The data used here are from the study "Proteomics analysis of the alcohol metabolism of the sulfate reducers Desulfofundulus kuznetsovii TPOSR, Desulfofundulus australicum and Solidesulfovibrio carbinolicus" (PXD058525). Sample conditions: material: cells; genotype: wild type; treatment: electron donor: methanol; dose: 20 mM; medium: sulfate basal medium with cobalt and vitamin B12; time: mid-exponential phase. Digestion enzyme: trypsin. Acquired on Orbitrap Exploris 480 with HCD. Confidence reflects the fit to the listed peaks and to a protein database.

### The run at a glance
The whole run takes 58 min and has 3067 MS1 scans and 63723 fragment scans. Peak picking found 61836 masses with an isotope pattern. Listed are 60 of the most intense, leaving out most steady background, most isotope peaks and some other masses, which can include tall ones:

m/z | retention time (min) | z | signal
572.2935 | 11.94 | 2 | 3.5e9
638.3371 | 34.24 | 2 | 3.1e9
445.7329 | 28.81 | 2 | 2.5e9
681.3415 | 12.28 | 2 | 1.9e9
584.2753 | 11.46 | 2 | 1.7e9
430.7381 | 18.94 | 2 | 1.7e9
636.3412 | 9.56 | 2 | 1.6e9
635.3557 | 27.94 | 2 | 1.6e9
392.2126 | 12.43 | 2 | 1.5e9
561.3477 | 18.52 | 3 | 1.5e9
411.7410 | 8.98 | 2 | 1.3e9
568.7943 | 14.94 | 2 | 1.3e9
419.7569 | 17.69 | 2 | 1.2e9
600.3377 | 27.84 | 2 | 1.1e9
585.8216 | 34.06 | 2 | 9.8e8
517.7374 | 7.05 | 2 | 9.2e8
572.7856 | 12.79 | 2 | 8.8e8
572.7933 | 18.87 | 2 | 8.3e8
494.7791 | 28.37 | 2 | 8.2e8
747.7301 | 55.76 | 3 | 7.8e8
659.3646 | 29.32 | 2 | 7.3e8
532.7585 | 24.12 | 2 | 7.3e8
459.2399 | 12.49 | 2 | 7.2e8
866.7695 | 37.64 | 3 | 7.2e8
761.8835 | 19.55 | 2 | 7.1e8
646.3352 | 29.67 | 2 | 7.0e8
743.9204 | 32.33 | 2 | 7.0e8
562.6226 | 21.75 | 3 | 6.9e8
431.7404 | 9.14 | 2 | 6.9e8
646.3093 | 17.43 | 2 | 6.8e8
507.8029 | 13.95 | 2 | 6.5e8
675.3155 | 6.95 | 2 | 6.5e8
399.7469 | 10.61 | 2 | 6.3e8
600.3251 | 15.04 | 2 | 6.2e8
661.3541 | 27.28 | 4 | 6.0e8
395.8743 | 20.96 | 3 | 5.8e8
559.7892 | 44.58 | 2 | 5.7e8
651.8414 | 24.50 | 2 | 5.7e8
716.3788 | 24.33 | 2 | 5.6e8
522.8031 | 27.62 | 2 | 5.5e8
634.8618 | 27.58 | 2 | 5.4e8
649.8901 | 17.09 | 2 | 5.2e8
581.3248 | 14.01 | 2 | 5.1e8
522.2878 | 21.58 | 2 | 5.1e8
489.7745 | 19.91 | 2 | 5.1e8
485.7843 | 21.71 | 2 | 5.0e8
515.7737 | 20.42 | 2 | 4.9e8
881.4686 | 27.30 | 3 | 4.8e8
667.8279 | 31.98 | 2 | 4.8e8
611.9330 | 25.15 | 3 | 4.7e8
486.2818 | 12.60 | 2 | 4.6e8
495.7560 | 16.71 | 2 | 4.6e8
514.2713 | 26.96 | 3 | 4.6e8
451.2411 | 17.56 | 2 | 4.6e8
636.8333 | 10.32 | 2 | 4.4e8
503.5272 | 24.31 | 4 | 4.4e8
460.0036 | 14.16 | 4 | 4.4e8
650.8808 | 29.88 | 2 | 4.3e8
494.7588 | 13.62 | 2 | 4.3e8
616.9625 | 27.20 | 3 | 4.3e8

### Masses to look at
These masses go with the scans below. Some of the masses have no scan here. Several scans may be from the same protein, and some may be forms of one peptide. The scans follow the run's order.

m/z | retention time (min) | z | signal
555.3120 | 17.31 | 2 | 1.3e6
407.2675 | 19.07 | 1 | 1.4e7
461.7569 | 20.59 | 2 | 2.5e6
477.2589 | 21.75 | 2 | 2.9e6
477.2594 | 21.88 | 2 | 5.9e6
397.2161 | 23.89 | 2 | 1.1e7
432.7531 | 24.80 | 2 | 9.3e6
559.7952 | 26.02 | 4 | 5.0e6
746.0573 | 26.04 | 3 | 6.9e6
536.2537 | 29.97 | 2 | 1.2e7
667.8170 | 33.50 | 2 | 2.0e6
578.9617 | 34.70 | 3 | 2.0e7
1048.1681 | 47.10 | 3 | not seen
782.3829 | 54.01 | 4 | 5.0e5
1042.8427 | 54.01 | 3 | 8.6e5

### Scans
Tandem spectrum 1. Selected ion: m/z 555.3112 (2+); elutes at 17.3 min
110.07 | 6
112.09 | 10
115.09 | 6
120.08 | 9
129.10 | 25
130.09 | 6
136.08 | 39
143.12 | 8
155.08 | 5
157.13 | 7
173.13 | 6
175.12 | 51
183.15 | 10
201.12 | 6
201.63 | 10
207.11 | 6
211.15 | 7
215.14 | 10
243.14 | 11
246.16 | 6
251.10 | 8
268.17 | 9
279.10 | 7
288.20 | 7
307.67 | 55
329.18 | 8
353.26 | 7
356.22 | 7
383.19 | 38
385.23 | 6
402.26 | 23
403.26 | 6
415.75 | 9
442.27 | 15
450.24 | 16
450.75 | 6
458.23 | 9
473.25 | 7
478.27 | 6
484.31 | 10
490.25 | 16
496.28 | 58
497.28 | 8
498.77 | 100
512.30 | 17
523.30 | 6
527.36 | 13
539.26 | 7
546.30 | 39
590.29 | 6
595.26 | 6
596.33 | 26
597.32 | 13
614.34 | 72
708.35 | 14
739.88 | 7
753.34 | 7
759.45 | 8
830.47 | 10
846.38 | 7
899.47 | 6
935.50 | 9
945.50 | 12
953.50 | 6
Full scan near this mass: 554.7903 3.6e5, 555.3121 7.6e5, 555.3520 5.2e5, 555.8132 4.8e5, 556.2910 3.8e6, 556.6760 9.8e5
Top hit: LPGLDPDARR
Reliability: 99%
Protein: Phenylalanine--tRNA ligase alpha subunit (pheS, A0A4P6HMY0, Solidesulfovibrio carbinolicus)
Peak labels:
498.77,y9^2
614.34,y5
496.28,b5
307.67,y5^2
175.12,y1
546.30,parent-H2O^2
383.19,PGLD internal
596.33,y5-H2O
402.26,y3
490.25,y9-NH3^2
450.24,y8^2
708.35,b7
597.32,y5-NH3
112.09,Imm-R-NH3
183.15,a2
935.50,b9
268.17,b3
211.15,b2
478.27,b5-H2O
385.23,y3-NH3
899.47,y8
155.08,PG internal

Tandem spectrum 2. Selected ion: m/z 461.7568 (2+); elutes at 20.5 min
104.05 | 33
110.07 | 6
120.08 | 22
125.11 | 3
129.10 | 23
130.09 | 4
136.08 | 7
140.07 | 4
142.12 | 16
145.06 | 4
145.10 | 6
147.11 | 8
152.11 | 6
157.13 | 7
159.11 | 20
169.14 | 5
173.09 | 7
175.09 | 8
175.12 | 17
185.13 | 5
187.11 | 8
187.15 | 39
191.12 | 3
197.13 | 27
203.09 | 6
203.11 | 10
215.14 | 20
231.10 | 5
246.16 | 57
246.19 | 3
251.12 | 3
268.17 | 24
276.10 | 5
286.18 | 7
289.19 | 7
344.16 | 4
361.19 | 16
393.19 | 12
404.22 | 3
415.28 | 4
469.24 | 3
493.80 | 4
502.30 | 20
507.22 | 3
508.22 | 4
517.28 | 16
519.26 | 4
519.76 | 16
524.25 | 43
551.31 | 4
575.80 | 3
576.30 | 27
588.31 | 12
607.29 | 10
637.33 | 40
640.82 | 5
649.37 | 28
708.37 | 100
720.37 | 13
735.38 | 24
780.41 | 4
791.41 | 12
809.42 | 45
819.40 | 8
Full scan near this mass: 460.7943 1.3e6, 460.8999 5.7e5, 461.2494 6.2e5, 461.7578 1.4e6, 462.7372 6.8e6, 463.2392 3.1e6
Top hit: LTALYDAR
Reliability: 99%
Protein: Phenylalanine--tRNA ligase alpha subunit (pheS, A0A4P6HMY0, Solidesulfovibrio carbinolicus)
Peak labels:
708.37,y6
246.16,y2
809.42,y7
524.25,y4
637.33,y5
187.15,a2
197.13,b2-H2O
268.17,b3-H2O
215.14,b2
175.12,y1
361.19,y3
791.41,y7-H2O
157.13,AL-CO internal
136.08,Imm-Y
173.09,TA internal
286.18,b3
145.10,TA-CO internal
185.13,AL internal
344.16,y3-NH3
507.22,y4-NH3
Probably co-isolated: SGMFGGVAAK, charge 2, m/z 462.74; its peaks: b2 145.06, y1 147.11, b3 276.10, y3 289.19, y6 502.30, y7 649.37, y8 780.41

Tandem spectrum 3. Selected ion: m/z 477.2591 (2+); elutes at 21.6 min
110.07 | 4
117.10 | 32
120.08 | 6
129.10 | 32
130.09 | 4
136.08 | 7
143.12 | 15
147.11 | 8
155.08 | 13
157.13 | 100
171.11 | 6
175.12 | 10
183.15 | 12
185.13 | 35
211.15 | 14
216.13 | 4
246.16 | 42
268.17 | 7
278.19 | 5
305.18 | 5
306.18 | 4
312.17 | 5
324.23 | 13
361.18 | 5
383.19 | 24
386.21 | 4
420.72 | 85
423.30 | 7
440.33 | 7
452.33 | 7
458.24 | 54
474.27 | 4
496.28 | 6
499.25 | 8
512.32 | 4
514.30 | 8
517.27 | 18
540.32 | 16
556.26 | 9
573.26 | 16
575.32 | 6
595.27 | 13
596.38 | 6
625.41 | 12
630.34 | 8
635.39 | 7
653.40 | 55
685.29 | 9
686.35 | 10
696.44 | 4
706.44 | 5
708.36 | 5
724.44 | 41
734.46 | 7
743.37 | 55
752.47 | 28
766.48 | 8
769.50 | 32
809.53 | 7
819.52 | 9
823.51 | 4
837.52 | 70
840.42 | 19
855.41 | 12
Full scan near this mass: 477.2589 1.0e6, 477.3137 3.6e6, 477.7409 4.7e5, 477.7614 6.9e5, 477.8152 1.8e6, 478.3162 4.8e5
Compared with scan 1, this peptide measures about 156.10 Da lighter. Recurring here: scan 1's b2, b3, b5, b7 and y1. Moved by the same mass, divided by the ion's charge: scan 1's y3 to 246.16 (y2 here), y5 to 458.24 (y4 here), y8 to 743.37 (y7 here), y9^2 to 420.72 (y8^2 here).
Top hit: LPGLDPDAR
Reliability: 99%
Protein: Phenylalanine--tRNA ligase alpha subunit (pheS, A0A4P6HMY0, Solidesulfovibrio carbinolicus)
Peak labels:
420.72,y8^2
743.37,y7
458.24,y4
246.16,y2
383.19,PGLD internal
840.42,y8
573.26,y5
211.15,b2
595.27,PGLDPD internal
183.15,a2
175.12,y1
686.35,y6
268.17,b3
496.28,b5
575.32,b6-H2O
361.18,y3
708.36,b7

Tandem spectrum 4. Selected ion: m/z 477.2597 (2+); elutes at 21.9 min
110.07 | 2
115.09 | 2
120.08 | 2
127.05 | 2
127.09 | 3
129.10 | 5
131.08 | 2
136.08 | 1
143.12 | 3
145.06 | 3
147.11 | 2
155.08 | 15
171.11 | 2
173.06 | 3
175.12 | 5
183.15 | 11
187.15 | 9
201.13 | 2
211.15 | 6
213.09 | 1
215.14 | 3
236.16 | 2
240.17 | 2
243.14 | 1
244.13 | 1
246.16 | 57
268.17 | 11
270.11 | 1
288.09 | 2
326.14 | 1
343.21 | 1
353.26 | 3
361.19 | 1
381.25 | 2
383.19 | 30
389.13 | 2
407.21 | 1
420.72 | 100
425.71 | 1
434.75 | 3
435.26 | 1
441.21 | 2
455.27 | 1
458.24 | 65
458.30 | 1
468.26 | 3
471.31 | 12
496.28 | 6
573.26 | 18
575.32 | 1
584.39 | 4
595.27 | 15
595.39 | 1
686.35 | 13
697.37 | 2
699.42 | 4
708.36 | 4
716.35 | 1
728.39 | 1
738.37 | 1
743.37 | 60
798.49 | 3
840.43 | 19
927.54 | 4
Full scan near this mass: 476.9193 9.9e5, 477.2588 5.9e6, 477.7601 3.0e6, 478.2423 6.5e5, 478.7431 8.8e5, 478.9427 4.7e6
The same precursor as scan 3 and at about the same time. The peaks in common include scan 3's y2, y3, y4, y5, y6, y7, y8 and y8^2.
Top hit: LPGLDPDAR
Reliability: 99%
Protein: Phenylalanine--tRNA ligase alpha subunit (pheS, A0A4P6HMY0, Solidesulfovibrio carbinolicus)
Peak labels:
420.72,y8^2
458.24,y4
743.37,y7
246.16,y2
383.19,PGLD internal
840.43,y8
573.26,y5
595.27,PGLDPD internal
155.08,PG internal
686.35,y6
268.17,b3
183.15,a2
211.15,b2
496.28,b5
175.12,y1
708.36,b7
127.09,PG-CO internal
353.26,a4
143.12,GL-CO internal
171.11,GL internal
441.21,y4-NH3
240.17,a3
381.25,b4
213.09,DP internal
575.32,b6-H2O
361.19,y3

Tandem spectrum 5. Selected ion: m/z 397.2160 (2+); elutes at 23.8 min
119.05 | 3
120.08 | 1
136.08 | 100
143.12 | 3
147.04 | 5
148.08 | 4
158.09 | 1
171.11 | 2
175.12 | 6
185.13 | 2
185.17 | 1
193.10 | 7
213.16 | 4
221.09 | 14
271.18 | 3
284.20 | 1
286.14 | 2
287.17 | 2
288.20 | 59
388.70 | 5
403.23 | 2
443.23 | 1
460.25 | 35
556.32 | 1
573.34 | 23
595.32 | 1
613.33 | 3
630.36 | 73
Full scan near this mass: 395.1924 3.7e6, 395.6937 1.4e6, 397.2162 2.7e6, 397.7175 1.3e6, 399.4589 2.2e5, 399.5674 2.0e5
Top hit: YGIGDLR
Reliability: 99%
Protein: Phenylalanine--tRNA ligase alpha subunit (pheS, A0A4P6HMY0, Solidesulfovibrio carbinolicus)
Peak labels:
136.08,Imm-Y
630.36,y6
288.20,y2
460.25,y4
573.34,y5
221.09,b2
193.10,a2
175.12,y1
388.70,parent-NH3^2
143.12,GI-CO internal
271.18,y2-NH3
613.33,y6-NH3
403.23,y3
287.17,y5^2
171.11,GI internal
286.14,IGD internal
443.23,y4-NH3
556.32,y5-NH3
158.09,y1-NH3

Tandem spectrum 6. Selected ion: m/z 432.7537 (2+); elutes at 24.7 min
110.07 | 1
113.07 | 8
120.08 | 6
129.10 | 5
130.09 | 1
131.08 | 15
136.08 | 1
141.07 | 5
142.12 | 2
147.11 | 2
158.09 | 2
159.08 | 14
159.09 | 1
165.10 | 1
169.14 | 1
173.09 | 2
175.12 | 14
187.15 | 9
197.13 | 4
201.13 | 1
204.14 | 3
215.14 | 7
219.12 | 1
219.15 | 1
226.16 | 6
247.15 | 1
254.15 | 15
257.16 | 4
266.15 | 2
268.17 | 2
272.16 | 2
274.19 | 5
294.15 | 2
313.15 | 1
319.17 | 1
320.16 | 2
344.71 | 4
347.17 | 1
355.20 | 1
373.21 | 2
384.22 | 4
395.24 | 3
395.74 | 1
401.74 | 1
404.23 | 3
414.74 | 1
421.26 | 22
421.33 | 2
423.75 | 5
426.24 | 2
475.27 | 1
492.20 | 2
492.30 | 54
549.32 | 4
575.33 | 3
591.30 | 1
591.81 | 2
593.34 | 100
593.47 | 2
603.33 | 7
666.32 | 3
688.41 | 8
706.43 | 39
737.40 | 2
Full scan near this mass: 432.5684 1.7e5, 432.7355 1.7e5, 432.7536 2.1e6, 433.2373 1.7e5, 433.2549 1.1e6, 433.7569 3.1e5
Top hit: GTLTAFVR
Reliability: 99%
Protein: Phenylalanine--tRNA ligase alpha subunit (pheS, A0A4P6HMY0, Solidesulfovibrio carbinolicus)
Peak labels:
593.34,y5
492.30,y4
706.43,y6
421.26,y3
254.15,b3-H2O
131.08,a2
159.08,b2
175.12,y1
187.15,TL-CO internal
688.41,y6-H2O
215.14,TL internal
120.08,Imm-F
141.07,b2-H2O
423.75,parent-H2O^2
274.19,y2
344.71,y6-H2O^2
257.16,y2-NH3
197.13,TL-H2O internal
575.33,y5-H2O
404.23,y3-NH3
395.24,y7-H2O^2
373.21,b4
173.09,TA internal
320.16,TAF internal
158.09,y1-NH3
272.16,b3
426.24,b5-H2O
475.27,y4-NH3
247.15,FV internal
219.15,FV-CO internal
355.20,b4-H2O
219.12,AF internal

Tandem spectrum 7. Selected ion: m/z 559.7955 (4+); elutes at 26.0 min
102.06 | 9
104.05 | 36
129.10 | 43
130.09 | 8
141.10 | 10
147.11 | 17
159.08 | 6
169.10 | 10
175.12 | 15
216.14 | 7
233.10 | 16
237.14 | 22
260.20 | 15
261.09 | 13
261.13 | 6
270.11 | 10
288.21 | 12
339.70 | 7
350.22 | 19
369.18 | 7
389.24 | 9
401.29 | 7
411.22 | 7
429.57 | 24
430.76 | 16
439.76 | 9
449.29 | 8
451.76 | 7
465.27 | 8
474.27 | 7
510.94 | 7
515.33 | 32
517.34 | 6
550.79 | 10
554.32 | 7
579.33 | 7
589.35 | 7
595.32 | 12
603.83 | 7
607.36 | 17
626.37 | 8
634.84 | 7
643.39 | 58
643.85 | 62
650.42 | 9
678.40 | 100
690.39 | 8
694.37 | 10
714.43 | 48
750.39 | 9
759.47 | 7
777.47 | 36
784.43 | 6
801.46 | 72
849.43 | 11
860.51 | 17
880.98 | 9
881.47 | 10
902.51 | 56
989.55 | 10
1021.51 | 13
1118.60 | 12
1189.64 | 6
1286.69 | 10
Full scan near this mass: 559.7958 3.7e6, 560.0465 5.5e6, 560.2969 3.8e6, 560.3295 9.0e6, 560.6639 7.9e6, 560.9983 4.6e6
Top hit: MESKPYLTPAEETELKEIK
Reliability: 99%
Protein: DUF465 domain-containing protein (C3Y92_10465, A0A4P6HLP8, Solidesulfovibrio carbinolicus)
Peak labels:
643.85,y11^2
129.10,y1-H2O
104.05,Imm-M
429.57,y11^3
147.11,y1
860.51,y7
233.10,a2
430.76,y7^2
260.20,y2
261.09,b2
595.32,y10^2
1118.60,y9
881.47,y15^2 iso1
1286.69,y11
550.79,b10-H2O^2
694.37,y12^2
989.55,y8
389.24,y3
880.98,y15^2
102.06,Imm-E
130.09,y1-NH3
759.47,y6
634.84,y11-H2O^2
517.34,y4
1189.64,y10
Probably co-isolated: VHIVTGAVTSAQNIIR, charge 3, m/z 560.33; its peaks: y1 175.12, b2 237.14, y2 288.21, b3 350.22, y3 401.29, b4 449.29, y4 515.33, b6 607.36, y5 643.39, b7 678.40, y6 714.43, b8 777.47, y7 801.46, y8 902.51

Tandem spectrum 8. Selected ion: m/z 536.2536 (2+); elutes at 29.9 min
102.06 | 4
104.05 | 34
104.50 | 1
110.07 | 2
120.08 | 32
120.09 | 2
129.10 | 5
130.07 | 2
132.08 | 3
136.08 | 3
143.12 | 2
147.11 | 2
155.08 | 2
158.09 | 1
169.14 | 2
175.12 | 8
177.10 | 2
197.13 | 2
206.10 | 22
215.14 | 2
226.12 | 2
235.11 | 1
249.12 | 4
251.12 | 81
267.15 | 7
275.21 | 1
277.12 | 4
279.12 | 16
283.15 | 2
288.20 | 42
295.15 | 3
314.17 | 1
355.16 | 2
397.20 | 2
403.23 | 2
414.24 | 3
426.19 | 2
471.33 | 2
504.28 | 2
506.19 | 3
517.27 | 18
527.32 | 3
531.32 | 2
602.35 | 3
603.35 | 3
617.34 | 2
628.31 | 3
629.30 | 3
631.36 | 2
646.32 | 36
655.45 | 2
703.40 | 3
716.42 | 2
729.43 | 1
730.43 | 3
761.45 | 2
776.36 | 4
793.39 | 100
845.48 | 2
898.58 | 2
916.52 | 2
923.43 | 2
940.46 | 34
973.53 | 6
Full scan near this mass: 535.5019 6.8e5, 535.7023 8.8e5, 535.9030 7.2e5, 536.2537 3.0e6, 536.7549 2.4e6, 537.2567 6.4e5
Top hit: MFFENDIR
Reliability: 99%
Protein: Phenylalanine--tRNA ligase alpha subunit (pheS, A0A4P6HMY0, Solidesulfovibrio carbinolicus)
Peak labels:
793.39,y6
251.12,a2
288.20,y2
646.32,y5
940.46,y7
104.05,Imm-M
120.08,Imm-F
517.27,y4
279.12,b2
175.12,y1
267.15,FF-CO internal
249.12,FE-CO internal
102.06,Imm-E
776.36,y6-NH3
277.12,FE internal
628.31,y5-H2O
506.19,FEND internal
629.30,y5-NH3
295.15,FF internal
426.19,b3
397.20,y6^2
403.23,y3
923.43,y7-NH3
158.09,y1-NH3

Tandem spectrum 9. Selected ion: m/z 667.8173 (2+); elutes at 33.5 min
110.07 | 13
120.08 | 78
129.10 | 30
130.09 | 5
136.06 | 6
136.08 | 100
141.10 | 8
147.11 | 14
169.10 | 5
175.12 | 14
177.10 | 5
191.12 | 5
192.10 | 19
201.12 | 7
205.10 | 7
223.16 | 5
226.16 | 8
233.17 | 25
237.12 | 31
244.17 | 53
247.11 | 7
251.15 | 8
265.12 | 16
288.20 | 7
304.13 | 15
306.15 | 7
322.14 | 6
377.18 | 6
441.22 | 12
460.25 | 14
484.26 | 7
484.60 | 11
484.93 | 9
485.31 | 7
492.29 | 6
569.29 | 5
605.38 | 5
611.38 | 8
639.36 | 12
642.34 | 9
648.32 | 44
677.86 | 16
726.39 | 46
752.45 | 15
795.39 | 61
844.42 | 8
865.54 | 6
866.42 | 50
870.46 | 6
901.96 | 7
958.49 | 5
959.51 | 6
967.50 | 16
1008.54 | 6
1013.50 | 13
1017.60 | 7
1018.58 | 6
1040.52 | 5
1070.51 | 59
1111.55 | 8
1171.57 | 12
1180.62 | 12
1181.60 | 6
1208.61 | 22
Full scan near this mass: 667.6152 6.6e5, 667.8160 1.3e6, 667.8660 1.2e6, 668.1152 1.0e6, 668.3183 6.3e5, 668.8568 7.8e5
Top hit: YTGFAFGMGVER
Reliability: 99%
Protein: Phenylalanine--tRNA ligase alpha subunit (pheS, A0A4P6HMY0, Solidesulfovibrio carbinolicus)
Peak labels:
136.08,Imm-Y
120.08,Imm-F
795.39,y7
1070.51,y10
866.42,y8
648.32,y6
237.12,a2
265.12,b2
304.13,b3-H2O
175.12,y1
460.25,y4
1013.50,y9
1171.57,y11
247.11,b2-H2O
205.10,GF internal
306.15,TGF internal
377.18,TGFA internal
322.14,b3
177.10,GF-CO internal

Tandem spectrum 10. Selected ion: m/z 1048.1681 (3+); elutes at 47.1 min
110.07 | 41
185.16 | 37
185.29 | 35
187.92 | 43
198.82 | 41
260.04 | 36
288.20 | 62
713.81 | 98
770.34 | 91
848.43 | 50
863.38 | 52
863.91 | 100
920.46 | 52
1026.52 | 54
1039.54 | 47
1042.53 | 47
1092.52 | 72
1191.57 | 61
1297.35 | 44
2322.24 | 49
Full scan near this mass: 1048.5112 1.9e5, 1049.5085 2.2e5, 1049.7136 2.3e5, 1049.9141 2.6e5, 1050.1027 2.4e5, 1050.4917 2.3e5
Top hit: DSDLTHTPM(ox)FHQIEGLLVDEGVSMADLR
Reliability: 60%
Protein: Phenylalanine--tRNA ligase alpha subunit (pheS, A0A4P6HMY0, Solidesulfovibrio carbinolicus), if the peptide is right
Peak labels:
713.81,b12^2
288.20,y2
1191.57,y11
863.38,b15^2
848.43,y8
110.07,Imm-H

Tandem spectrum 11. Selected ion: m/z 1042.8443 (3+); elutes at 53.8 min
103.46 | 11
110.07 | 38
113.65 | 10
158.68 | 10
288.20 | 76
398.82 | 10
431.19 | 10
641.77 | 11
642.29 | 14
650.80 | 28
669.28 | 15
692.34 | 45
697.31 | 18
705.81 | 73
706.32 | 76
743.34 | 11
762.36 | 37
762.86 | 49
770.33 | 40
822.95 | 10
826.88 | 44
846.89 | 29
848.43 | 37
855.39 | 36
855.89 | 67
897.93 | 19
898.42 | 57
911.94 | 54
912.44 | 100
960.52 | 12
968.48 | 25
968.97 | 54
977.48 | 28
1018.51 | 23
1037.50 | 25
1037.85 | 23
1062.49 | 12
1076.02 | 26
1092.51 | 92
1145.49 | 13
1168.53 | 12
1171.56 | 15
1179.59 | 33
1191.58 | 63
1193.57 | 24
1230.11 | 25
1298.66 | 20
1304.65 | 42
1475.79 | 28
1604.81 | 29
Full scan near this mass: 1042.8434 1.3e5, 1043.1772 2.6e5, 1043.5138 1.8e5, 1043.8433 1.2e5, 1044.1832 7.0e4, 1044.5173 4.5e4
Top hit: DSDLTHTPMFHQIEGLLVDEGVSMADLR
Reliability: 99%
Protein: Phenylalanine--tRNA ligase alpha subunit (pheS, A0A4P6HMY0, Solidesulfovibrio carbinolicus)
Peak labels:
1092.51,y10
706.32,b12^2 iso1
288.20,y2
705.81,b12^2
855.89,b15^2 iso1
1191.58,y11
762.86,b13^2 iso1
692.34,y6
826.88,b14^2
1304.65,y12
770.33,b7
110.07,Imm-H
762.36,b13^2
848.43,y8
855.39,b15^2
977.48,y9
968.48,b17^2
697.31,b12-NH3^2
669.28,b6
1145.49,b10
1168.53,b21^2
641.77,b11^2
431.19,b4

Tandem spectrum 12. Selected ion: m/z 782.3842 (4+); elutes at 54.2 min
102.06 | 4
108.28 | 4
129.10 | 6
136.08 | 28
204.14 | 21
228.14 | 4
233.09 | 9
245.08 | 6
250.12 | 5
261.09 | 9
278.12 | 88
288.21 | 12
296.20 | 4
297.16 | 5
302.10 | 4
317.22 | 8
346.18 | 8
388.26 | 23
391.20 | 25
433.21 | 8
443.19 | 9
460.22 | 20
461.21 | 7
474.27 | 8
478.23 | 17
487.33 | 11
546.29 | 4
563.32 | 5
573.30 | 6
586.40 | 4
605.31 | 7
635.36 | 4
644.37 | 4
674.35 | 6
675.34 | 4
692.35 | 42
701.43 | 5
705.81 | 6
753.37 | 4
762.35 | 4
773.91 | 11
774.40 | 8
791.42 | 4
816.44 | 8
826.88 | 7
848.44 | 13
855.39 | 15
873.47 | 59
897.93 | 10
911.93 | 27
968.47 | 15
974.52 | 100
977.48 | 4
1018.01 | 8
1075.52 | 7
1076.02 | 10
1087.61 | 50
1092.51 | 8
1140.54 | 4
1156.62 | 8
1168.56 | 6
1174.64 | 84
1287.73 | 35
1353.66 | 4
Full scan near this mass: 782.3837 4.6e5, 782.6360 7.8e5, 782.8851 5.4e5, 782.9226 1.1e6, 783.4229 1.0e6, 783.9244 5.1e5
Same neutral mass as scan 11, in a different charge state and at about the same time. The peaks in common include scan 11's b14^2, b15^2, b17^2, y2, y6, y8, y9 and y10.
Top hit: DSDLTHTPMFHQIEGLLVDEGVSMADLR
Reliability: 99%
Protein: Phenylalanine--tRNA ligase alpha subunit (pheS, A0A4P6HMY0, Solidesulfovibrio carbinolicus)
Peak labels:
692.35,y6
911.93,b16^2
855.39,b15^2
968.47,b17^2
848.44,y8
288.21,y2
1076.02,b19^2 iso1
474.27,y4
1018.01,b18^2
1092.51,y10
605.31,y5
826.88,b14^2
1075.52,b19^2
705.81,b12^2
1168.56,b21^2
791.42,y7
977.48,y9
1353.66,b25-H2O^2
102.06,Imm-E
302.10,DEG internal
762.35,b13^2
Probably co-isolated: YNLSLTGDDVVALGK, charge 2, m/z 782.92; its peaks: y2 204.14, b2 278.12, y3 317.22, y4 388.26, b3 391.20, b4 478.23, y5 487.33, y6 586.40, y7 701.43, y9 873.47, y10 974.52, y11 1087.61, y12 1174.64, y13 1287.73

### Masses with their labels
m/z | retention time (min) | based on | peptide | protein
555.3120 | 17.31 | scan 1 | LPGLDPDARR | pheS
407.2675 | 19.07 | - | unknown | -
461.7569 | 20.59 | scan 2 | LTALYDAR | pheS
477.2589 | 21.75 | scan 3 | LPGLDPDAR | pheS
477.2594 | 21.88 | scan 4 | LPGLDPDAR | pheS
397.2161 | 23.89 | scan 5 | YGIGDLR | pheS
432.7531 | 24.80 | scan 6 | GTLTAFVR | pheS
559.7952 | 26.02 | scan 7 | MESKPYLTPAEETELKEIK | DUF465 domain-containing protein (A0A4P6HLP8)
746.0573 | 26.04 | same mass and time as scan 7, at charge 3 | MESKPYLTPAEETELKEIK | DUF465 domain-containing protein (A0A4P6HLP8)
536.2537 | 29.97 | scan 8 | MFFENDIR | pheS
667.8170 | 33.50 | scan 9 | YTGFAFGMGVER | pheS
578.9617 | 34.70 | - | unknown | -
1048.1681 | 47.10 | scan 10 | DSDLTHTPM(ox)FHQIEGLLVDEGVSMADLR (uncertain) | pheS, if the peptide is right
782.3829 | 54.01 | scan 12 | DSDLTHTPMFHQIEGLLVDEGVSMADLR | pheS
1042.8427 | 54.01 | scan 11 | DSDLTHTPMFHQIEGLLVDEGVSMADLR | pheS

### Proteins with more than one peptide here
- Scans 1, 2, 3, 4, 5, 6, 8, 9, 11 and 12: 8 peptides of Phenylalanine--tRNA ligase alpha subunit (pheS, A0A4P6HMY0, Solidesulfovibrio carbinolicus). These scans cover residues 51-60, 73-80, 201-236, 311-322 and 328-342 of its 347 residues. Scan 10 may belong here too.